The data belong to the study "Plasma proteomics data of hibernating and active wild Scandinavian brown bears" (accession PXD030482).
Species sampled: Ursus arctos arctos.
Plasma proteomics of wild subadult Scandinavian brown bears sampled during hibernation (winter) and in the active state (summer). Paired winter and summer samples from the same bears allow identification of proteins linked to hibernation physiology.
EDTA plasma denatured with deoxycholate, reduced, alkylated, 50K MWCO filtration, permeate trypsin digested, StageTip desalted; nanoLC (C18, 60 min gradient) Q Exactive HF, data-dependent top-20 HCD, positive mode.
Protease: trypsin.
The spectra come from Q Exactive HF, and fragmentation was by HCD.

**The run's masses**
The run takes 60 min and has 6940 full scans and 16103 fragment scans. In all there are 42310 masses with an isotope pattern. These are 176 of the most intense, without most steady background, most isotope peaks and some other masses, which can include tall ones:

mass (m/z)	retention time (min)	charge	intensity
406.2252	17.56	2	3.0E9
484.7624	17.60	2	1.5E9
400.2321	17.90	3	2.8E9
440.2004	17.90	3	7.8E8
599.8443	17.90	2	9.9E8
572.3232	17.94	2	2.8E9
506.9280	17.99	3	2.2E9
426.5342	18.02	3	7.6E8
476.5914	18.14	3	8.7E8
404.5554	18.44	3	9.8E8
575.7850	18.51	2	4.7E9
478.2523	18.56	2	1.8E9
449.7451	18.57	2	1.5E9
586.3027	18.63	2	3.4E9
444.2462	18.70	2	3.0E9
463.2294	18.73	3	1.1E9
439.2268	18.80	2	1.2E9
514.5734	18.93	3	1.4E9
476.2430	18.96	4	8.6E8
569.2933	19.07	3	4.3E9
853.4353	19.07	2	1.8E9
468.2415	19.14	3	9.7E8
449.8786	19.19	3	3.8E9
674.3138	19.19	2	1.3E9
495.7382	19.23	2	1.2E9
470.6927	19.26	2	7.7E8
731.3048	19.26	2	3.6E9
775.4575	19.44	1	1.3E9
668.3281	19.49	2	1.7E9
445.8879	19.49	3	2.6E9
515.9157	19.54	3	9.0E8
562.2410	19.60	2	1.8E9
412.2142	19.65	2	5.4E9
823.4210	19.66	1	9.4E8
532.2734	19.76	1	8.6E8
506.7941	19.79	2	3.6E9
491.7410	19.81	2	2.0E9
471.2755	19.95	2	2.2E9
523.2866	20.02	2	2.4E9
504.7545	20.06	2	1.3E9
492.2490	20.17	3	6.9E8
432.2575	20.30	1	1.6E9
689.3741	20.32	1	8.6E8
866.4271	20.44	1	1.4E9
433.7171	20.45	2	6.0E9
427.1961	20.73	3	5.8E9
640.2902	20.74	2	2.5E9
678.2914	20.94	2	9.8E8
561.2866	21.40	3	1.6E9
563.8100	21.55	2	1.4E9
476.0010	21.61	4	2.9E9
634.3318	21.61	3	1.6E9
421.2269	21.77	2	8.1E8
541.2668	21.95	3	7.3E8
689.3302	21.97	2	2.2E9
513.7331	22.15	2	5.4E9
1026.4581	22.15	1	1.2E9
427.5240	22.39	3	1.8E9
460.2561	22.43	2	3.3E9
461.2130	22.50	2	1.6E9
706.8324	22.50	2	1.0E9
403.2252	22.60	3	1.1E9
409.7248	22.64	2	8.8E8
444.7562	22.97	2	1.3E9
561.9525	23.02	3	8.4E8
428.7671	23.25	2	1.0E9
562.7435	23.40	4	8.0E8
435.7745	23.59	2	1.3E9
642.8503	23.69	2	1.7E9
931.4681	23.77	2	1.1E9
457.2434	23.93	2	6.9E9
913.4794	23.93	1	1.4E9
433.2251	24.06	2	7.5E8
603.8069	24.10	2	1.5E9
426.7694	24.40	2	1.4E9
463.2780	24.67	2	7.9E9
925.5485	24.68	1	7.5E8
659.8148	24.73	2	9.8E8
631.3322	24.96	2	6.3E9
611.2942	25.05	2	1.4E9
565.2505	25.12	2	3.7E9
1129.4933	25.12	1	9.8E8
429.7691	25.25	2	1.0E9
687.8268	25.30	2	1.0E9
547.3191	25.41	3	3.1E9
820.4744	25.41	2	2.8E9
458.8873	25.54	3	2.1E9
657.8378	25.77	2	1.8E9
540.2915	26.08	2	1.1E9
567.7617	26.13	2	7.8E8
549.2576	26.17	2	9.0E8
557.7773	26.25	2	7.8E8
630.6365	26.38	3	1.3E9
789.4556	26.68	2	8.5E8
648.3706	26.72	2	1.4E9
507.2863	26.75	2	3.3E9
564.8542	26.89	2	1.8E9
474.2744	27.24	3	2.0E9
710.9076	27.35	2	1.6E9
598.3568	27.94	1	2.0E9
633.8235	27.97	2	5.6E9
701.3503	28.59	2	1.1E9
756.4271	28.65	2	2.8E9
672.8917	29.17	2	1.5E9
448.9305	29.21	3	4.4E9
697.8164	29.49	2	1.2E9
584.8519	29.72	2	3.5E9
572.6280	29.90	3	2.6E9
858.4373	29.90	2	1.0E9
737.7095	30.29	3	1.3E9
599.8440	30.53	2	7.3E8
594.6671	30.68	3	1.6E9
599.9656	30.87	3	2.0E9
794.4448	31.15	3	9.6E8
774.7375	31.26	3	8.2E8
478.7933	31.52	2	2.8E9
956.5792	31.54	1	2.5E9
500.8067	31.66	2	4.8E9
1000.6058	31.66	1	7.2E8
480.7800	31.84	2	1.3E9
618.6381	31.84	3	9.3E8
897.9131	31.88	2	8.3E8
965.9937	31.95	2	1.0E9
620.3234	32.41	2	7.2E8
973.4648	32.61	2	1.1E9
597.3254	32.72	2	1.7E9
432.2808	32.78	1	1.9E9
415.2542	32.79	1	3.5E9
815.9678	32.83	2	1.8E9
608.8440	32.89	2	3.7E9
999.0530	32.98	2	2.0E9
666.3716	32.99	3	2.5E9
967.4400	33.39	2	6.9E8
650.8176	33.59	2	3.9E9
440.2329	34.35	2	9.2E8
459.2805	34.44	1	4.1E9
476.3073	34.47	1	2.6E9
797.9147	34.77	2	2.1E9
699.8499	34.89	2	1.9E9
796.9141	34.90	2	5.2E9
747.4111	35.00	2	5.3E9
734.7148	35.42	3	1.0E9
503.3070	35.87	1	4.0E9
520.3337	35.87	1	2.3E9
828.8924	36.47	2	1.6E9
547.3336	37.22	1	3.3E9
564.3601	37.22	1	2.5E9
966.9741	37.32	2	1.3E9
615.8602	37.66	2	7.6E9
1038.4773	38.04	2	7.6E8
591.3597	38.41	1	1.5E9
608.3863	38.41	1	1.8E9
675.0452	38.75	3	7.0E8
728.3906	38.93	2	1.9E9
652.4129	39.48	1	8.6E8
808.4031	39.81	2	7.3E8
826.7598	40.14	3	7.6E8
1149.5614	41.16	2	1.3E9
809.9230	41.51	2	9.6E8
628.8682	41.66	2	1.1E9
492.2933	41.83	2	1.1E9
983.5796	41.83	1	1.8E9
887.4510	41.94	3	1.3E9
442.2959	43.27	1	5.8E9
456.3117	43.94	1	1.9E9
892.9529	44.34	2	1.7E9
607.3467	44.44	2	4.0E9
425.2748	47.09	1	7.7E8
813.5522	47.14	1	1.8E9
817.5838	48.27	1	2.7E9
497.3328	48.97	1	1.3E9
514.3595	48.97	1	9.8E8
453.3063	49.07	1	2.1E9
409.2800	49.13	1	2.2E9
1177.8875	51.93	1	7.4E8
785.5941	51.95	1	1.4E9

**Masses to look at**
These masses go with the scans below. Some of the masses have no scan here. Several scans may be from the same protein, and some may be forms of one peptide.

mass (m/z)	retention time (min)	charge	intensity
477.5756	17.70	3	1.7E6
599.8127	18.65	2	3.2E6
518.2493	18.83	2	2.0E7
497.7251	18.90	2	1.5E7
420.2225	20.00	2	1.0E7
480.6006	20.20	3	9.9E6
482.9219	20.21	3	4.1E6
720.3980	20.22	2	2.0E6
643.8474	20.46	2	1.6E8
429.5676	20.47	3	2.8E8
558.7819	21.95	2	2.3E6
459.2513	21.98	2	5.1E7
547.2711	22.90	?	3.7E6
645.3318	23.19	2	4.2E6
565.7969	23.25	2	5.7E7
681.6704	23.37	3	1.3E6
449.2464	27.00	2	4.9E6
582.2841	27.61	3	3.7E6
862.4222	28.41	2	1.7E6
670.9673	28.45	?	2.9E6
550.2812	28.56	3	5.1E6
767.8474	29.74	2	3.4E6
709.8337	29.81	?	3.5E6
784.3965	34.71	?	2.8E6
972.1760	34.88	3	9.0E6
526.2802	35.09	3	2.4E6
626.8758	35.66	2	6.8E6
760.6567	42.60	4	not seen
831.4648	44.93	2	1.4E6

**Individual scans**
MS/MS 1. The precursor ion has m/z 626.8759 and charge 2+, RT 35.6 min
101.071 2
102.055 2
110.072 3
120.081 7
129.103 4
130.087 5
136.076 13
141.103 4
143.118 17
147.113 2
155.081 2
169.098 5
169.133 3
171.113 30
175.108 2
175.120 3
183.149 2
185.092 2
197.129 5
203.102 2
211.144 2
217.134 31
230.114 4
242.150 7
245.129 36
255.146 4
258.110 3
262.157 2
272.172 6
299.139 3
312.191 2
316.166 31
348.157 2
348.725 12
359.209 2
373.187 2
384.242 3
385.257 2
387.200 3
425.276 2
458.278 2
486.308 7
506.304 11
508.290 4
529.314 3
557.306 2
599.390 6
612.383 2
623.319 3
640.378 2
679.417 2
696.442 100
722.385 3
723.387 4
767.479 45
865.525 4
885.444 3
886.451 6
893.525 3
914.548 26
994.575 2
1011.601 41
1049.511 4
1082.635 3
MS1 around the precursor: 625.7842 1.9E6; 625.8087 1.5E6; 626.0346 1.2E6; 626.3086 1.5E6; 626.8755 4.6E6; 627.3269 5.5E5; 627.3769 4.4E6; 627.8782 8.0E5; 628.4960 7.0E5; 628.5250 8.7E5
Possible identities: no confident match

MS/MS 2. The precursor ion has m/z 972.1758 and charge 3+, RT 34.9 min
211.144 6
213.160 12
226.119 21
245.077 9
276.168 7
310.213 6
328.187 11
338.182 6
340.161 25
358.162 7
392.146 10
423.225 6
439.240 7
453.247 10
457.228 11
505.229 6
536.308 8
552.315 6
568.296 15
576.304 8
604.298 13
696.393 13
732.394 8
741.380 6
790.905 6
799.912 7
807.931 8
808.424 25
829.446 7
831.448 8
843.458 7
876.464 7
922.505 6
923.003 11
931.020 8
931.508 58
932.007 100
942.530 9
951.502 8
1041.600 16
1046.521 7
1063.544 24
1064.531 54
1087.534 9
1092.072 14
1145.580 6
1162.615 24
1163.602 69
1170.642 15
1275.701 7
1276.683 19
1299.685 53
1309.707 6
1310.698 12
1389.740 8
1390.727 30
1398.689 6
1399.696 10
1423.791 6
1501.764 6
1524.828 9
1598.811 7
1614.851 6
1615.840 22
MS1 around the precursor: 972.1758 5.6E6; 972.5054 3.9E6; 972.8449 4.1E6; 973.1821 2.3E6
Possible identities:
1. NLQVALTSKQ(deam)QSLETAMSFVARNTFK picked at isotope +1 (0.25)
2. NLQVALTSKQQ(deam)SLETAMSFVARNTFK picked at isotope +1 (0.15)
3. NLQVALTSKQQSLETAMSFVARN(deam)TFK picked at isotope +1 (0.05)
Fragment assignments, taking the likeliest candidate: 1299.685: b12 | 1310.698: b24++ | 923.003: b17++ | 1524.828: b14-NH3 | 1087.534: y19++ | 807.931: y14++ | 1614.851: y14 | 1501.764: y13 | 338.182: b3-H2O

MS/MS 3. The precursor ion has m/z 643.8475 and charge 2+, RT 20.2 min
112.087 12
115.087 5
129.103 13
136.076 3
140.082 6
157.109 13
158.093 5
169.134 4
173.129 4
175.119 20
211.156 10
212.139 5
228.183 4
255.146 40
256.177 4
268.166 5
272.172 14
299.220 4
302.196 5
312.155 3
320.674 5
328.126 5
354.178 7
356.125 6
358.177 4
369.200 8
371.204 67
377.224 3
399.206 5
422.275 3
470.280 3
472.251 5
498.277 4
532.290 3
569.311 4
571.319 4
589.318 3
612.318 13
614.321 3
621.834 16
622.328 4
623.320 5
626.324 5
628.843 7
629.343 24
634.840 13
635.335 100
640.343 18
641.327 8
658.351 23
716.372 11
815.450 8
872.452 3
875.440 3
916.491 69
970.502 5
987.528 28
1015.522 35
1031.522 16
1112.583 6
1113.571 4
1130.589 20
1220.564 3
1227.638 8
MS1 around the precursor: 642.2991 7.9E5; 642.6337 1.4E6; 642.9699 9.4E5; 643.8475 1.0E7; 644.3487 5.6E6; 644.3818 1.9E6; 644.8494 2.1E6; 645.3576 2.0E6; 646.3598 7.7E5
Possible identities:
1. RVDTVSPPYPR (0.99)
Fragment assignments: 635.335: precursor-NH3++ | 916.491: y8 | 371.204: b3 | 255.146: y2-NH3 | 1015.522: b9 | 987.528: a9 | 629.343: y5 | 658.351: b6 | 175.119: y1 | 1130.589: y10 | 640.343: b6-H2O | 1031.522: y9 | 272.172: y2 | 634.840: precursor-H2O++ | 157.109: y1-H2O | 612.318: y5-NH3 | 112.087: imm R-NH3 | 716.372: y6 | 369.200: b7-H2O++ | 815.450: y7 | 641.327: b6-NH3 | 354.178: b3-NH3 | 1112.583: b10 | 472.251: b4 | 320.674: b6-H2O++ | 158.093: y1-NH3 | 228.183: a2 | 571.319: b5 | 256.177: b2 | 358.177: internal PPY | 1113.571: y10-NH3 | 532.290: y4 | 136.076: imm Y

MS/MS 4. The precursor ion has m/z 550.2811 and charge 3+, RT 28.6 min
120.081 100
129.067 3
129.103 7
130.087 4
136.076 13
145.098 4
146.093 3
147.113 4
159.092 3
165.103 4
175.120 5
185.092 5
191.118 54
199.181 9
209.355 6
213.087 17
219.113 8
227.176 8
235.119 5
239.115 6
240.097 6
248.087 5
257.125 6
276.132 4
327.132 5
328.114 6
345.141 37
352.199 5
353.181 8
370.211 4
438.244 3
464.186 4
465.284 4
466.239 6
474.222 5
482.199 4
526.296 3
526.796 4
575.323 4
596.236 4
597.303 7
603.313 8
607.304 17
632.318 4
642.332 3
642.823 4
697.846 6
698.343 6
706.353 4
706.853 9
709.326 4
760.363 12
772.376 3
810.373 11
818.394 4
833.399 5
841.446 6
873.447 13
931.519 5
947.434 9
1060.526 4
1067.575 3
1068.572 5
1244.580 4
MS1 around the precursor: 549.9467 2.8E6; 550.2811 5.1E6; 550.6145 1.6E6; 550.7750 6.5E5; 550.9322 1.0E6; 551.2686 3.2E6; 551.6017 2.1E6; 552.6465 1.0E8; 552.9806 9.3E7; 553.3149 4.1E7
Possible identities: no confident match

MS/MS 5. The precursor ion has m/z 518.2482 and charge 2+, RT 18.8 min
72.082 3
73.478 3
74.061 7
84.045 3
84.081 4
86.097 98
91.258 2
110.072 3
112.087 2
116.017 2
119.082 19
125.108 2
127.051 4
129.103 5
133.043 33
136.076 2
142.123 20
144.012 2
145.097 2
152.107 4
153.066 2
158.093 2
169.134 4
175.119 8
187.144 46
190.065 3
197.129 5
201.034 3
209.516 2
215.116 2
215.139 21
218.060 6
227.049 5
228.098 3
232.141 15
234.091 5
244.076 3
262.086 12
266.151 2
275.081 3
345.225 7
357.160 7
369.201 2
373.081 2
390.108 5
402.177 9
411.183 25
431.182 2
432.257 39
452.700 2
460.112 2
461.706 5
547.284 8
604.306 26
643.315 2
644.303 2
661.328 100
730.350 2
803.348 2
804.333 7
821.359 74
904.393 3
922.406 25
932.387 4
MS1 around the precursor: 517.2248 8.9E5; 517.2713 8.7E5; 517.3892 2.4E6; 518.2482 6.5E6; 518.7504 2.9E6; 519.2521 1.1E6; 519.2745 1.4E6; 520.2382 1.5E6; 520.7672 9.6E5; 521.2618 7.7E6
Possible identities:
1. ITC(cam)GGN(deam)SIGR (0.99)
Fragment assignments: 661.328: y7 | 86.097: imm L/I | 821.359: y8 | 187.144: a2 | 432.257: y4 | 133.043: imm C(cam) | 604.306: y6 | 411.183: y8++ | 922.406: y9 | 215.139: b2 | 232.141: y2 | 262.086: internal TC(cam) | 402.177: y8-H2O++ | 175.119: y1 | 547.284: y5 | 804.333: y8-NH3 | 74.061: imm T | 345.225: y3 | 357.160: b3-H2O | 218.060: internal C(cam)G | 197.129: b2-H2O | 461.706: y9++ | 234.091: internal TC(cam)-CO | 390.108: internal C(cam)GGN(deam) | 275.081: internal C(cam)GG | 904.393: y9-H2O | 190.065: internal C(cam)G-CO | 244.076: internal TC(cam)-H2O | 803.348: y8-H2O | 158.093: y1-NH3 | 644.303: y7-NH3 | 643.315: y7-H2O | 215.116: y2-NH3 | 452.700: y9-H2O++ | 112.087: imm R-NH3

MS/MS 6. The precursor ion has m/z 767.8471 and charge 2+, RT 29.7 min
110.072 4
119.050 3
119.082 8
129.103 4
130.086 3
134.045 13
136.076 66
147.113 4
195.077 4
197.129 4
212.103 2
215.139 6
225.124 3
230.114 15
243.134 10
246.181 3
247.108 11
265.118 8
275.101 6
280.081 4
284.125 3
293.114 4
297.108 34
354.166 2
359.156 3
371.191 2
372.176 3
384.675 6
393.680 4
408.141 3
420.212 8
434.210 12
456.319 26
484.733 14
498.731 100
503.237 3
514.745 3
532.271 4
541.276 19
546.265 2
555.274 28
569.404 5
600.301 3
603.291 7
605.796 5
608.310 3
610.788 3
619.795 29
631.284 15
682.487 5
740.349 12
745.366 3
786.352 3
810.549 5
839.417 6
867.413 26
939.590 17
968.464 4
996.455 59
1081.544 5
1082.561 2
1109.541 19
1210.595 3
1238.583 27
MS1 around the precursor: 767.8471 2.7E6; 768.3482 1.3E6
Possible identities:
1. (pyro)-QVGPEHHVEIEYD (0.99)
Fragment assignments: 498.731: b9++ | 136.076: imm Y | 996.455: b9 | 297.108: y2 | 619.795: b11++ | 555.274: b10++ | 1238.583: b11 | 867.413: b8 | 1109.541: b10 | 631.284: b6 | 134.045: y1 | 434.210: b8++ | 243.134: internal EI | 265.118: internal EY-CO | 603.291: a6 | 384.675: b7++ | 275.101: internal EY-H2O | 839.417: a8 | 215.139: internal EI-CO | 1081.544: a10 | 293.114: internal EY | 110.072: imm H | 968.464: a9 | 610.788: b11-H2O++ | 1210.595: a11 | 225.124: internal EI-H2O | 503.237: internal EHHV | 408.141: y3-H2O | 284.125: internal GPE | 372.176: internal EIE | 546.265: b10-H2O++ | 354.166: internal EIE-H2O

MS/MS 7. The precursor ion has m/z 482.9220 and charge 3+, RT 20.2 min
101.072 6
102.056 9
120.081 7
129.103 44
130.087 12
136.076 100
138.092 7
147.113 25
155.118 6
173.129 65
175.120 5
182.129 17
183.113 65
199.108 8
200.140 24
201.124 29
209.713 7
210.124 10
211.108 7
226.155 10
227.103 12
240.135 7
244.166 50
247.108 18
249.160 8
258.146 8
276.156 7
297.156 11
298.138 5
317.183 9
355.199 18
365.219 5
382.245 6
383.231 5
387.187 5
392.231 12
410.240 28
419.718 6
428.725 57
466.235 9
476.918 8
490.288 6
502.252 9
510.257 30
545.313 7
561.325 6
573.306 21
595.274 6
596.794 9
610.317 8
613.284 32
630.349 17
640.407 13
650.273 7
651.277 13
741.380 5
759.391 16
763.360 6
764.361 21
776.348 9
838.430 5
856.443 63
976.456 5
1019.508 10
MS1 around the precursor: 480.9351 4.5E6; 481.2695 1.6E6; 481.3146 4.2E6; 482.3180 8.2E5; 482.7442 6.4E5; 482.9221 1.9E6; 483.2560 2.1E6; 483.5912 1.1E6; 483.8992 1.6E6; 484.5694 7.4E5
Possible identities:
1. QVSLYPEKEEPK (0.99)
Fragment assignments: 136.076: imm Y | 183.113: internal SL-H2O | 173.129: internal SL-CO | 856.443: y7 | 428.725: y7++ | 244.166: y2 | 129.103: y1-H2O | 613.284: internal PEKEE | 510.257: y8++ | 201.124: internal SL | 410.240: b4-H2O | 147.113: y1 | 200.140: a2 | 573.306: b5-H2O | 355.199: y3-H2O | 630.349: y5 | 759.391: y6 | 130.087: y1-NH3 | 227.103: internal PE | 297.156: b3-H2O | 226.155: y2-H2O | 1019.508: y8 | 210.124: b2-H2O | 102.056: imm E | 502.252: y4 | 610.317: y10++ | 258.146: internal EK | 199.108: internal PE-CO | 476.918: precursor-H2O+++ | 240.135: internal EK-H2O | 211.108: b2-NH3 | 101.072: a1 | 419.718: y7-H2O++ | 387.187: internal EKE | 298.138: b3-NH3 | 741.380: y6-H2O | 838.430: y7-H2O

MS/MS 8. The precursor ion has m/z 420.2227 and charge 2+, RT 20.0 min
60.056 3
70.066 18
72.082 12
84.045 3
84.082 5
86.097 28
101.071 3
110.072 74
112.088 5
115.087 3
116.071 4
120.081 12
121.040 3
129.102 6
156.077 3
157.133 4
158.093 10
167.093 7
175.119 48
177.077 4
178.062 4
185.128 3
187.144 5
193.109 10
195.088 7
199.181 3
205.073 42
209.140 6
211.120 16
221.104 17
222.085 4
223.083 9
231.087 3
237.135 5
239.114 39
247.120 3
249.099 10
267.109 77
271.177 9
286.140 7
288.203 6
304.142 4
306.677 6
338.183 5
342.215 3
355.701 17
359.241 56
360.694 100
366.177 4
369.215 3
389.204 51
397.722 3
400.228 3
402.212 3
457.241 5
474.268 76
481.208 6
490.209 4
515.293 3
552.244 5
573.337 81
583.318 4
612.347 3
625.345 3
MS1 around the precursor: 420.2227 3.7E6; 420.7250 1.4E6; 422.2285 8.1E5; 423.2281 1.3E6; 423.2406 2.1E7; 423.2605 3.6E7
Possible identities:
1. EHVDALR (0.99)
Fragment assignments: 573.337: y5 | 267.109: b2 | 474.268: y4 | 110.072: imm H | 359.241: y3 | 175.119: y1 | 239.114: a2 | 86.097: imm L/I | 355.701: y6++ | 72.082: imm V | 158.093: y1-NH3 | 249.099: b2-H2O | 271.177: y2-NH3 | 286.140: internal VDA | 209.140: internal HV-CO | 481.208: b4 | 288.203: y2 | 112.088: imm R-NH3 | 552.244: b5 | 457.241: y4-NH3 | 237.135: internal HV | 338.183: a3 | 366.177: b3 | 157.133: internal AL-CO | 342.215: y3-NH3 | 185.128: internal AL | 84.045: imm E-H2O

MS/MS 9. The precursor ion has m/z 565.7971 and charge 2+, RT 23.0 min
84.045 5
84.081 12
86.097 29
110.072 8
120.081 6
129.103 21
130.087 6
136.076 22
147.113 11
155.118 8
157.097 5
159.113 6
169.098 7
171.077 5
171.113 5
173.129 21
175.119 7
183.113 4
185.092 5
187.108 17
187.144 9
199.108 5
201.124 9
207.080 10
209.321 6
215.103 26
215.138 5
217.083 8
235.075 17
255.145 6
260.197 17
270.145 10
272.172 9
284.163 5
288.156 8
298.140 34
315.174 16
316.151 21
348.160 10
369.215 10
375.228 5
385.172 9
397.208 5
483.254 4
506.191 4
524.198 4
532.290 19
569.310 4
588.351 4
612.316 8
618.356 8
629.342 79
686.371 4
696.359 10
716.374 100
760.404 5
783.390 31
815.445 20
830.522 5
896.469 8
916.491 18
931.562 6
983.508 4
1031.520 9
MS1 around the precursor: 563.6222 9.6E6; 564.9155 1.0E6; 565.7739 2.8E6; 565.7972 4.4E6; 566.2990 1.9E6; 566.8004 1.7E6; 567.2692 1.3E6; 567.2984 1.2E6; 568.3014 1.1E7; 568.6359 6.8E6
Against scan 3, the neutral mass is about 156.10 Da lighter. The peaks in common include that scan's y1, y2, y4, y5, y6, y7, y8 and y9. Moved by the same mass: that scan's b3 to 215.103 (b2 here), b4 to 316.151 (b3 here).
Possible identities:
1. VDTVSPPYPR (0.99)
Fragment assignments: 716.374: y6 | 629.342: y5 | 298.140: b3-H2O | 215.103: b2 | 136.076: imm Y | 316.151: b3 | 173.129: internal TV-CO | 815.445: y7 | 532.290: y4 | 916.491: y8 | 187.108: a2 | 315.174: y5++ | 696.359: b7 | 201.124: internal TV | 1031.520: y9 | 272.172: y2 | 288.156: a3 | 217.083: internal DT | 612.316: y5-NH3 | 175.119: y1 | 255.145: y2-NH3 | 185.092: internal SP | 157.097: internal SP-CO | 284.163: internal VSP | 397.208: b4-H2O | 183.113: internal TV-H2O
Likely also present: M(ox)SISGTYDLK (2+), giving 147.113: y1 | 235.075: b2 | 260.197: y2 | 348.160: b3 | 375.228: y3 | 783.390: y7 | 896.469: y8 | 983.508: y9

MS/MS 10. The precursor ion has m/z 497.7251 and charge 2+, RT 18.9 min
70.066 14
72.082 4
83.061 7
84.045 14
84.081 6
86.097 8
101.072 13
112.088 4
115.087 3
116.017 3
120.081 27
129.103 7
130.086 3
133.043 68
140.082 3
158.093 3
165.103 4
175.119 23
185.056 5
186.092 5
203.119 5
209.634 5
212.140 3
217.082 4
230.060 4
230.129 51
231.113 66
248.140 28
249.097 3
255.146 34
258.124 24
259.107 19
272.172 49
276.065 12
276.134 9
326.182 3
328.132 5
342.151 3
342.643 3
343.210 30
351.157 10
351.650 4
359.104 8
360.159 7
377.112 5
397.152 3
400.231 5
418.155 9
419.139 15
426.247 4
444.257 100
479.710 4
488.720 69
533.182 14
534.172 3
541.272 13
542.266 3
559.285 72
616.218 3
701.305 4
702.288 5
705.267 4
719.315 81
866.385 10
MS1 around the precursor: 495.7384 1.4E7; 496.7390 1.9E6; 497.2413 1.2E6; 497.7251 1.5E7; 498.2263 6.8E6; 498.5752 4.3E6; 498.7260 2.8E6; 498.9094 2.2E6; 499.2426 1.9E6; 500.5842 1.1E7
Possible identities:
1. QFC(cam)DTAPR (0.99)
Fragment assignments: 444.257: y4 | 719.315: y6 | 559.285: y5 | 488.720: precursor-H2O++ | 133.043: imm C(cam) | 272.172: y2 | 255.146: y2-NH3 | 343.210: y3 | 248.140: a2 | 120.081: imm F | 258.124: b2-H2O | 175.119: y1 | 259.107: b2-NH3 | 419.139: b3-NH3 | 70.066: imm P | 533.182: b4-H2O | 84.045: imm Q-NH3 | 101.072: a1 | 541.272: y5-H2O | 276.065: internal C(cam)D | 866.385: y7 | 351.157: y6-H2O++ | 276.134: b2 | 418.155: b3-H2O | 359.104: internal C(cam)DT-H2O | 360.159: y6++ | 377.112: internal C(cam)DT | 702.288: y6-NH3 | 701.305: y6-H2O | 112.088: imm R-NH3 | 426.247: y4-H2O | 351.650: y6-NH3++ | 217.082: internal DT | 705.267: b6-H2O | 534.172: b4-NH3 | 158.093: y1-NH3 | 326.182: y3-NH3

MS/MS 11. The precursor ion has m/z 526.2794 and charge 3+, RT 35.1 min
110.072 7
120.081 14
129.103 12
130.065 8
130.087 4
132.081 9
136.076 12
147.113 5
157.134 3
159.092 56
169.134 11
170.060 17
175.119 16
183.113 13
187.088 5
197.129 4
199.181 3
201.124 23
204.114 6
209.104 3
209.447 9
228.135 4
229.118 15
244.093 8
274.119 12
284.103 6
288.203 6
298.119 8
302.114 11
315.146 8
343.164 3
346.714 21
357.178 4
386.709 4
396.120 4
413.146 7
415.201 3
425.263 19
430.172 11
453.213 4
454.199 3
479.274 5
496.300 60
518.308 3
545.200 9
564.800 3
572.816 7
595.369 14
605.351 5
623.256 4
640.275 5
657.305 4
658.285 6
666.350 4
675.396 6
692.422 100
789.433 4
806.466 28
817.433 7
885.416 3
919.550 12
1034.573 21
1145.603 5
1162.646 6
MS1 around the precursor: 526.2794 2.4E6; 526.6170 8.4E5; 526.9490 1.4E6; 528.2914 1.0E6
Possible identities:
1. IDWQDLNPVAHIR (0.99)
Fragment assignments: 692.422: y6 | 496.300: y4 | 159.092: imm W | 806.466: y7 | 201.124: a2 | 346.714: y6++ | 1034.573: y9 | 425.263: y3 | 175.119: y1 | 229.118: b2 | 595.369: y5 | 919.550: y8 | 274.119: internal DW-CO | 302.114: internal DW | 169.134: internal PV-CO | 430.172: internal DWQ | 545.200: internal DWQD | 244.093: internal QD | 315.146: internal WQ | 572.816: y10-H2O++ | 110.072: imm H | 658.285: b5 | 288.203: y2 | 675.396: y6-NH3 | 1162.646: y10 | 1145.603: y10-NH3 | 640.275: b5-H2O | 479.274: y4-NH3 | 228.135: internal LN | 197.129: internal PV | 357.178: internal QDL | 666.350: y11-NH3++ | 789.433: y7-NH3 | 209.104: internal AH | 885.416: b7 | 343.164: internal DLN | 518.308: internal PVAHI | 415.201: b3

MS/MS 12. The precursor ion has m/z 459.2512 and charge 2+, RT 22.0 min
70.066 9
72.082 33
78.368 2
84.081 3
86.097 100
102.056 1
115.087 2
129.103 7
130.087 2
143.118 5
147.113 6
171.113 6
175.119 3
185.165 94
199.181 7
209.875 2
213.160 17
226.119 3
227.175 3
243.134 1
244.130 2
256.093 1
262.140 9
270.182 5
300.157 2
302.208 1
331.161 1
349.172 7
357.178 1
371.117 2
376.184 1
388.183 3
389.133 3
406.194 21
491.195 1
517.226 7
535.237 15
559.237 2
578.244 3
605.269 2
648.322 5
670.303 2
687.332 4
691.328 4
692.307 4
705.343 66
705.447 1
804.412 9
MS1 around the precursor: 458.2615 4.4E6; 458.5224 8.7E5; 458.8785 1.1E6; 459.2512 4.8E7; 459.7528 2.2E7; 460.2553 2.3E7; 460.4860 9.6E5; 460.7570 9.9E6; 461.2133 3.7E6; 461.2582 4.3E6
Possible identities:
1. LVGLEGSDK (0.99)
Fragment assignments: 86.097: imm L/I | 185.165: a2 | 705.343: y7 | 72.082: imm V | 406.194: y4 | 213.160: b2 | 535.237: y5 | 804.412: y8 | 262.140: y2 | 129.103: y1-H2O | 349.172: y3 | 517.226: y5-H2O | 171.113: internal GL | 147.113: y1 | 270.182: b3 | 143.118: internal GL-CO | 648.322: y6 | 687.332: y7-H2O | 389.133: internal EGSD | 388.183: y4-H2O | 84.081: imm K-NH3 | 300.157: internal GLE | 244.130: y2-H2O | 130.087: y1-NH3 | 102.056: imm E | 331.161: y3-H2O | 243.134: internal LE | 357.178: internal GLEG

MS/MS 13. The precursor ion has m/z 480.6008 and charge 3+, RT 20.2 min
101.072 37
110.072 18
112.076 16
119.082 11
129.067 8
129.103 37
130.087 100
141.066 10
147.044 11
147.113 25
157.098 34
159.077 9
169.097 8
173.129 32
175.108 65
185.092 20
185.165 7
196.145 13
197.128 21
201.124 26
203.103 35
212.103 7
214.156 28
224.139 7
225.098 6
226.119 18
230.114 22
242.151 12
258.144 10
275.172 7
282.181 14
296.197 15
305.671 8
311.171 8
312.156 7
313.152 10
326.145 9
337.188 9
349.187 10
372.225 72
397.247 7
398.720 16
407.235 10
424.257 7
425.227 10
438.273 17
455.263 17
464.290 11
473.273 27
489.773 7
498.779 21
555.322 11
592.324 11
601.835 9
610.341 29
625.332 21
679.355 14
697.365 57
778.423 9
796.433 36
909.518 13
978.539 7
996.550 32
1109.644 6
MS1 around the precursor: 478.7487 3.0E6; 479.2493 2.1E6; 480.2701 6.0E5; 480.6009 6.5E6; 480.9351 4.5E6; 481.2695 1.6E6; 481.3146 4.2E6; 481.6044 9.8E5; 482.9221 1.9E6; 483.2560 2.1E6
Possible identities:
1. TTQLSLVSHTPQK (0.99)
Fragment assignments: 130.087: y1-NH3 | 372.225: y3 | 175.108: a2 | 697.365: y6 | 101.072: imm Q | 129.103: y1-H2O | 796.433: y7 | 203.103: b2 | 173.129: internal LS-CO | 996.550: y9 | 214.156: internal QL-CO | 473.273: y4 | 201.124: internal LS | 147.113: y1 | 230.114: internal TQ | 498.779: y9++ | 185.092: b2-H2O | 226.119: internal PQ | 110.072: imm H | 455.263: y8++ | 398.720: y7++ | 679.355: y6-H2O | 909.518: y8 | 242.151: internal QL | 555.322: y10++ | 592.324: y5-H2O | 313.152: b3-H2O | 349.187: y6++ | 258.144: y2-NH3 | 326.145: internal SHT | 778.423: y7-H2O | 305.671: y5++ | 978.539: y9-H2O | 275.172: y2 | 489.773: y9-H2O++ | 212.103: internal TQ-H2O | 1109.644: y10 | 225.098: internal SH

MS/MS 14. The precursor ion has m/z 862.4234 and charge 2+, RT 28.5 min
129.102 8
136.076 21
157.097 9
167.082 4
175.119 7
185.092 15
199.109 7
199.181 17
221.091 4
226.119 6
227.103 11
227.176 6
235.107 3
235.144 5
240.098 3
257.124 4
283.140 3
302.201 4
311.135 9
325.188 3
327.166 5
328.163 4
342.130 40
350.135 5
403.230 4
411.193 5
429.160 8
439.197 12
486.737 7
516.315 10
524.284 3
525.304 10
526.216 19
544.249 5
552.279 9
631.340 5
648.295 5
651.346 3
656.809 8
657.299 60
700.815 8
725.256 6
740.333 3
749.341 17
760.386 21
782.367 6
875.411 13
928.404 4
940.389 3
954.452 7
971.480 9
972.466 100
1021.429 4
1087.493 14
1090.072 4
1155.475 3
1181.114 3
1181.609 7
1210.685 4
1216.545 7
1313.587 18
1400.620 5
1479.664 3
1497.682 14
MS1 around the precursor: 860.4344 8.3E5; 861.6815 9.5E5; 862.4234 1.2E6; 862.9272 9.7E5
Possible identities:
1. IIPSPEDPN(deam)EDIVER (0.99)
Fragment assignments: 972.466: y8 | 657.299: y11++ | 342.130: internal PED | 760.386: y6 | 526.216: internal PSPED | 1313.587: y11 | 749.341: y13++ | 199.181: a2 | 185.092: internal PS | 1087.493: y9 | 1497.682: y13 | 875.411: y7 | 227.103: internal PE | 516.315: y4 | 157.097: internal PS-CO | 700.815: y12++ | 429.160: internal SPED | 1216.545: y10 | 175.119: y1 | 954.452: y8-H2O | 199.109: internal PE-CO | 486.737: y8++ | 227.176: b2 | 544.249: y9++ | 631.340: y5 | 648.295: y11-H2O++ | 1400.620: y12 | 403.230: y3 | 167.082: internal PS-H2O | 1479.664: y13-H2O | 740.333: y13-H2O++

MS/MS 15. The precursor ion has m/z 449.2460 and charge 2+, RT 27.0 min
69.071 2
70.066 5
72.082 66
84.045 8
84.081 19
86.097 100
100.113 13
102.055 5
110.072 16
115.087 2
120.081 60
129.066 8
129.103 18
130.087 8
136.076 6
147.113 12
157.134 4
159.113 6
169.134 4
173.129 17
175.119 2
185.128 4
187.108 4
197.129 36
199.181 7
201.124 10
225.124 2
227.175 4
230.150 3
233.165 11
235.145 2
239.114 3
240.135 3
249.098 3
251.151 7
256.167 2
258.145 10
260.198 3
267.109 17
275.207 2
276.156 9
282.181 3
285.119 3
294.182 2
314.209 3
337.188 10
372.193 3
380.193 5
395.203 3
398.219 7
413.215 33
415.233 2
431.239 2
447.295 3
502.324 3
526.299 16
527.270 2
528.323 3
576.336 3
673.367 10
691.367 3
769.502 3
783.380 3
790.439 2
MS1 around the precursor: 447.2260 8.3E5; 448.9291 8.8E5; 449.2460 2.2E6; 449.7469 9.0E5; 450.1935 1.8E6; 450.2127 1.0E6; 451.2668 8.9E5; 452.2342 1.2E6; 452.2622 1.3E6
Possible identities:
1. (pyro)-QIFIHEK (0.95)
Fragment assignments: 86.097: imm L/I | 120.081: imm F | 197.129: a2 | 413.215: y3 | 84.081: imm K-NH3 | 129.103: y1-H2O | 267.109: internal HE | 526.299: y4 | 110.072: imm H | 147.113: y1 | 673.367: y5 | 337.188: y5++ | 258.145: y2-H2O | 276.156: y2 | 130.087: y1-NH3 | 84.045: a1 | 398.219: internal FIH | 251.151: internal IH | 102.055: imm E | 380.193: internal IHE | 395.203: y3-H2O | 249.098: internal HE-H2O | 239.114: internal HE-CO | 372.193: b3 | 225.124: b2

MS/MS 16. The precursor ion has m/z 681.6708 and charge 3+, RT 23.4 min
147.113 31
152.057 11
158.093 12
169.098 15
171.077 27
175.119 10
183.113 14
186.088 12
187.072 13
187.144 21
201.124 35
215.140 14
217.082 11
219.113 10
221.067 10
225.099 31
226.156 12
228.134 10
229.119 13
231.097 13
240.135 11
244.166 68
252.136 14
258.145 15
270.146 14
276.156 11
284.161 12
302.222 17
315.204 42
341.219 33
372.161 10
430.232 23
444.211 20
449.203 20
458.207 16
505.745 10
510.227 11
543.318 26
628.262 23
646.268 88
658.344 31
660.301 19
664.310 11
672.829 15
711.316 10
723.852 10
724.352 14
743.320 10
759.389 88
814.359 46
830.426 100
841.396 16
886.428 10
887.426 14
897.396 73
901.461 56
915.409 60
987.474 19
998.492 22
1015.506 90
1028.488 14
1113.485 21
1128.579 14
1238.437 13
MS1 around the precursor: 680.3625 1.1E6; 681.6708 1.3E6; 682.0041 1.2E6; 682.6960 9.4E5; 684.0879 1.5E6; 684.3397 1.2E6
Possible identities:
1. ADKESDPATINAATDIDAPK (0.99)
Fragment assignments: 830.426: y8 | 1015.506: y10 | 759.389: y7 | 646.268: b6 | 897.396: b9-H2O | 244.166: y2 | 915.409: b9 | 901.461: y9 | 814.359: b8 | 315.204: y3 | 201.124: internal DI-CO | 658.344: y6 | 147.113: y1 | 543.318: y5 | 628.262: b6-H2O | 430.232: y4 | 998.492: y10-NH3 | 187.144: internal TI-CO | 449.203: b9-H2O++ | 444.211: b4 | 458.207: b9++ | 258.145: internal KE | 169.098: internal PA | 270.146: internal PAT | 252.136: internal PAT-H2O | 215.140: internal TI | 1028.488: b10 | 1128.579: y11 | 229.119: internal DI | 187.072: b2 | 226.156: y2-H2O | 158.093: internal NA-CO | 186.088: internal NA | 217.082: internal ES | 240.135: internal KE-H2O | 505.745: b10-H2O++ | 372.161: b7++ | 228.134: internal IN | 743.320: b7

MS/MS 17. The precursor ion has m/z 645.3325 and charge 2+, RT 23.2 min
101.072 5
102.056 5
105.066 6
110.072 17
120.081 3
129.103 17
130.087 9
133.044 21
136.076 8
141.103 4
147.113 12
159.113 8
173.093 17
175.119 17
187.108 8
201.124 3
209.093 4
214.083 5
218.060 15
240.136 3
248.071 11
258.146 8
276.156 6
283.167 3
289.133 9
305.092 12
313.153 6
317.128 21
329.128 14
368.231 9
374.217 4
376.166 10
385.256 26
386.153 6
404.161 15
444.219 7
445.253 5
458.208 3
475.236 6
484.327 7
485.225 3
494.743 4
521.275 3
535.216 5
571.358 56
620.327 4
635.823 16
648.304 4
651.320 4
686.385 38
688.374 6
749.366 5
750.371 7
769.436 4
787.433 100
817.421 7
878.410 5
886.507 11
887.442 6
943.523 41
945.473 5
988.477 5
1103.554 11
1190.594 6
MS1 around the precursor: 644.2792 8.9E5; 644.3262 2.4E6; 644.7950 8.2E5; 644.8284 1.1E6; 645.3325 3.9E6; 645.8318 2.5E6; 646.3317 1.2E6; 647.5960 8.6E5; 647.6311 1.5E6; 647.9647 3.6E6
Possible identities:
1. VSC(cam)GVTN(deam)SVPIR (0.99)
Fragment assignments: 787.433: y7 | 571.358: y5 | 943.523: y9 | 686.385: y6 | 385.256: y3 | 317.128: internal C(cam)GV | 133.044: imm C(cam) | 175.119: y1 | 404.161: b4 | 218.060: internal C(cam)G | 329.128: b3-H2O | 305.092: internal SC(cam)G | 886.507: y8 | 1103.554: y10 | 248.071: internal SC(cam) | 376.166: a4 | 368.231: y3-NH3 | 258.146: internal GVT | 187.108: b2 | 159.113: a2 | 484.327: y4 | 1190.594: y11 | 386.153: b4-H2O | 201.124: internal VT | 240.136: internal GVT-H2O

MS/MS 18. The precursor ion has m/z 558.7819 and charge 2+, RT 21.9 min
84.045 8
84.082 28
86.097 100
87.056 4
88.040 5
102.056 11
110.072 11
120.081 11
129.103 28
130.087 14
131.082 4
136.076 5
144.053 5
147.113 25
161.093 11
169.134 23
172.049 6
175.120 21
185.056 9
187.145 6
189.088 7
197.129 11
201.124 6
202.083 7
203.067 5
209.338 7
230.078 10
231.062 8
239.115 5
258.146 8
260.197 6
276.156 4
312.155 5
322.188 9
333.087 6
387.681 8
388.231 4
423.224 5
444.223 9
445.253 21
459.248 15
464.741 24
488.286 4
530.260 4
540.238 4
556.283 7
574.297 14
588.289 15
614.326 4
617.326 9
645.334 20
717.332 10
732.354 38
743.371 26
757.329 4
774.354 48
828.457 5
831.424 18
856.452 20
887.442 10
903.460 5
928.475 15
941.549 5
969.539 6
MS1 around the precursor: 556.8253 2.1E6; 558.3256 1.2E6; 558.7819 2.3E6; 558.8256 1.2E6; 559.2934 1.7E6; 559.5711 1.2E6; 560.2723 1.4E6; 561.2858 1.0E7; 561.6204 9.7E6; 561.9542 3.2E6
Possible identities:
1. TSPVDEEALR (0.99)
Fragment assignments: 86.097: imm L/I | 732.354: y6 | 464.741: y8++ | 175.120: y1 | 831.424: y7 | 928.475: y8 | 102.056: imm E | 161.093: a2 | 617.326: y5 | 84.045: imm E-H2O | 258.146: a3 | 189.088: b2 | 88.040: imm D | 312.155: internal PVD | 488.286: y4

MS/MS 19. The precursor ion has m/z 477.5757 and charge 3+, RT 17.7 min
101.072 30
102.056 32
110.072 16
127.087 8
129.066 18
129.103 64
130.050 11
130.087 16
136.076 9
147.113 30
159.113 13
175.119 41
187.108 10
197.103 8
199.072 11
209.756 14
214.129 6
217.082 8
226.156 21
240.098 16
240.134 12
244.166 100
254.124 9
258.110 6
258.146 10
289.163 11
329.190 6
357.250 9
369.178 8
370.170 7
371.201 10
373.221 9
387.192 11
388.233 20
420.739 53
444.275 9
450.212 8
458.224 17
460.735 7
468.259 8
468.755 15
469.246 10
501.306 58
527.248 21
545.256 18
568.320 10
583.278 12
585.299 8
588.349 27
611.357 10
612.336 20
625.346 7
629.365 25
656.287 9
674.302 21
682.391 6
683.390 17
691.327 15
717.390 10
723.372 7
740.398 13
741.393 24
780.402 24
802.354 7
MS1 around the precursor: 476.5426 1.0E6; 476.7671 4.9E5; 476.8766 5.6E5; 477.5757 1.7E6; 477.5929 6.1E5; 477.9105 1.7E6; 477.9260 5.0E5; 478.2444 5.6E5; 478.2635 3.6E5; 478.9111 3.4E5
Possible identities:
1. KEEASEQQGSLPK (0.99)
Fragment assignments: 244.166: y2 | 129.103: y1-H2O | 501.306: y5 | 102.056: imm E | 147.113: y1 | 101.072: imm Q | 629.365: y6 | 226.156: y2-H2O | 674.302: b6 | 527.248: b5-H2O | 612.336: y6-NH3 | 545.256: b5 | 458.224: b4 | 130.087: y1-NH3 | 740.398: y7-NH3 | 240.134: b2-H2O | 387.192: b3 | 258.146: b2 | 611.357: y6-H2O | 357.250: y3 | 444.275: y4 | 656.287: b6-H2O | 369.178: b3-H2O | 802.354: b7 | 214.129: y4-NH3++

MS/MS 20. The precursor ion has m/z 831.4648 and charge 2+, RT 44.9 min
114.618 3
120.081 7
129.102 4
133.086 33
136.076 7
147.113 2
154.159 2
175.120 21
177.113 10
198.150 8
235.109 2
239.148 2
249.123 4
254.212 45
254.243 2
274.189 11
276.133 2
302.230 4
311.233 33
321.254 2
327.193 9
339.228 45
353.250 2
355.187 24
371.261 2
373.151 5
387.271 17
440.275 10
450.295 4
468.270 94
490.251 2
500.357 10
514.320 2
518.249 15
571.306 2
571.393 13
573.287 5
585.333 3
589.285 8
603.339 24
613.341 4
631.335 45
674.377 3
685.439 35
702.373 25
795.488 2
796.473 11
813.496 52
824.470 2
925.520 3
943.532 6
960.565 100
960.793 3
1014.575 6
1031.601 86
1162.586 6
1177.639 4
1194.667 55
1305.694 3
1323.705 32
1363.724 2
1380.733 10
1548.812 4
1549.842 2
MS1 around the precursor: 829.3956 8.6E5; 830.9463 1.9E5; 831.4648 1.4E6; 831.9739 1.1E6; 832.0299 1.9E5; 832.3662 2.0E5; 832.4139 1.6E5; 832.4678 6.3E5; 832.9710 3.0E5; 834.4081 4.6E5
Possible identities: unassigned

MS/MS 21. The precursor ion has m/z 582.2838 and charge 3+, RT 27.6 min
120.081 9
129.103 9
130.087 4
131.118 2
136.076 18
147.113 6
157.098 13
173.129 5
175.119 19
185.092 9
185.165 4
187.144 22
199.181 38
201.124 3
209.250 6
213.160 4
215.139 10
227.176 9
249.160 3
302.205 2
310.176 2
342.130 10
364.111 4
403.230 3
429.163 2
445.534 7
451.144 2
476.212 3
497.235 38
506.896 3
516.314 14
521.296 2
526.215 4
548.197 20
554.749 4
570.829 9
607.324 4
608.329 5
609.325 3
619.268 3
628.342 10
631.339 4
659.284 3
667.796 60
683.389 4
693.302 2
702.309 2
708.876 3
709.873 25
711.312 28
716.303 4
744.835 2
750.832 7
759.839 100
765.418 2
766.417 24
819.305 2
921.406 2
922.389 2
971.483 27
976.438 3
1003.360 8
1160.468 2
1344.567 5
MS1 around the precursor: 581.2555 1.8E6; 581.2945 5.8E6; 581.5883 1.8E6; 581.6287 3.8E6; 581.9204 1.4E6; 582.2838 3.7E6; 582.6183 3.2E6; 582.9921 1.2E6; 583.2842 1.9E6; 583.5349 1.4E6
Against scan 14, the neutral mass is about 21.00 Da heavier. The peaks in common include scan 14's b2, y1, y3, y4 and y5. Shifted by that mass, divided by the ion's charge: that scan's y8++ to 497.235, y9++ to 554.749, y11++ to 667.796, y12++ to 711.312, y13++ to 759.839.
Possible identities:
1. IIPSPEDPNEDIVER, carrying a sodium ion in place of a proton (+21.982 Da) at an undetermined site (0.90)
Fragment assignments: 759.839: y13++ | 667.796: y11++ | 199.181: a2 | 497.235: y8++ | 711.312: y12++ | 175.119: y1 | 516.314: y4 | 157.098: internal PS-CO | 342.130: internal PED | 227.176: b2 | 185.092: internal PS | 750.832: y13-H2O++ | 185.165: internal IV-CO | 554.749: y9++ | 631.339: y5 | 526.215: internal PSPED | 213.160: internal IV | 659.284: y11-NH3++ | 976.438: y8-NH3 | 619.268: y10++ | 403.230: y3 | 506.896: y13+++ | 429.163: internal SPED | 702.309: y12-H2O++

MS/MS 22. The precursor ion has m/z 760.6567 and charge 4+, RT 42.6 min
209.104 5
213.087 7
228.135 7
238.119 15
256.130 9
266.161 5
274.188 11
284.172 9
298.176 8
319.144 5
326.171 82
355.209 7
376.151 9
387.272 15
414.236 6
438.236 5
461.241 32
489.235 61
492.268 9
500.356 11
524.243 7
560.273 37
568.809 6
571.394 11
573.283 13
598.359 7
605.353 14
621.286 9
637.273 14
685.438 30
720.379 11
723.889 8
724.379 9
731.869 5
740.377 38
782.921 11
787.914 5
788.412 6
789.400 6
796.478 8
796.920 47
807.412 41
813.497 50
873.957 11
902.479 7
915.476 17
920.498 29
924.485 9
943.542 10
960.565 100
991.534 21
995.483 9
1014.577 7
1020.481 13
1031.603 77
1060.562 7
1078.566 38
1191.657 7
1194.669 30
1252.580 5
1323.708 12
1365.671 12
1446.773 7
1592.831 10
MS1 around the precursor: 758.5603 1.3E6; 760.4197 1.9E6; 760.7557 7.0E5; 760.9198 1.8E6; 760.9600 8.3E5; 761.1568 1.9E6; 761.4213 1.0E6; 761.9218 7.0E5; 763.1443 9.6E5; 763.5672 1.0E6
Possible identities: none found

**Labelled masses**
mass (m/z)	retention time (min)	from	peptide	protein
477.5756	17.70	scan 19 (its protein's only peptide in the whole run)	KEEASEQQGSLPK	GIP (rests on one peptide)
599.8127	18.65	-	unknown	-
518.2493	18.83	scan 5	ITC(cam)GGN(deam)SIGR	Ig-like domain-containing protein (A0A452SX96)
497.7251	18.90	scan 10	QFC(cam)DTAPR	FCN1
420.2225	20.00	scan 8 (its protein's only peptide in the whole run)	EHVDALR	ZC4H2 (rests on one peptide)
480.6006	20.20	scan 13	TTQLSLVSHTPQK	CFI
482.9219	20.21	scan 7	QVSLYPEKEEPK	APOB
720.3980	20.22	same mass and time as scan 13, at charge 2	TTQLSLVSHTPQK	CFI
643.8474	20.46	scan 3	RVDTVSPPYPR	VTN
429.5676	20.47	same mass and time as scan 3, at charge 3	RVDTVSPPYPR	VTN
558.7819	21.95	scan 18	TSPVDEEALR	AGT
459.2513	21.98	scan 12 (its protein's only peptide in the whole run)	LVGLEGSDK	Ficolin-1 isoform X1 (A0A384DKY4) (rests on one peptide)
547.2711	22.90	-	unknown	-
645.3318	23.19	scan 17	VSC(cam)GVTN(deam)SVPIR	CFI
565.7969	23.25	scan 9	VDTVSPPYPR	VTN
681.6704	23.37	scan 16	ADKESDPATINAATDIDAPK	TNC
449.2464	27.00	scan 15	(pyro)-QIFIHEK	CFI
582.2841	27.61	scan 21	IIPSPEDPNEDIVER and a sodium ion in place of a proton (+21.982 Da), position not fixed by the fragments	JCHAIN
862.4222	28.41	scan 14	IIPSPEDPN(deam)EDIVER	JCHAIN
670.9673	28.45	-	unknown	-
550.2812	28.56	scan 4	unknown	-
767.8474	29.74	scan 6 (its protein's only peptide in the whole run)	(pyro)-QVGPEHHVEIEYD	FGG (rests on one peptide)
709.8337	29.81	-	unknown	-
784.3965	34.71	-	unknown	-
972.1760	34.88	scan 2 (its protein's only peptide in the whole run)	NLQVALTSKQ(deam)QSLETAMSFVARNTFK picked at isotope +1 (only a guess)	COL6A3, if the peptide is right (rests on one peptide)
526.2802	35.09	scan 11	IDWQDLNPVAHIR	PLA2G7
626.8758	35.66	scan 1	unknown	-
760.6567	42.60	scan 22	unknown	-
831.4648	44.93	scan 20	unknown	-

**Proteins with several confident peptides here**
- Scans 3 and 9: 2 peptides of Vitronectin (VTN, A0A384CFD0, Ursus maritimus). These scans cover residues 445-455 of its 470 residues.
- Scans 13, 15 and 17: 3 peptides of Complement factor I (CFI, A0A384BZQ7, Ursus maritimus). These scans cover residues 58-70, 378-389 and 466-472 of its 635 residues.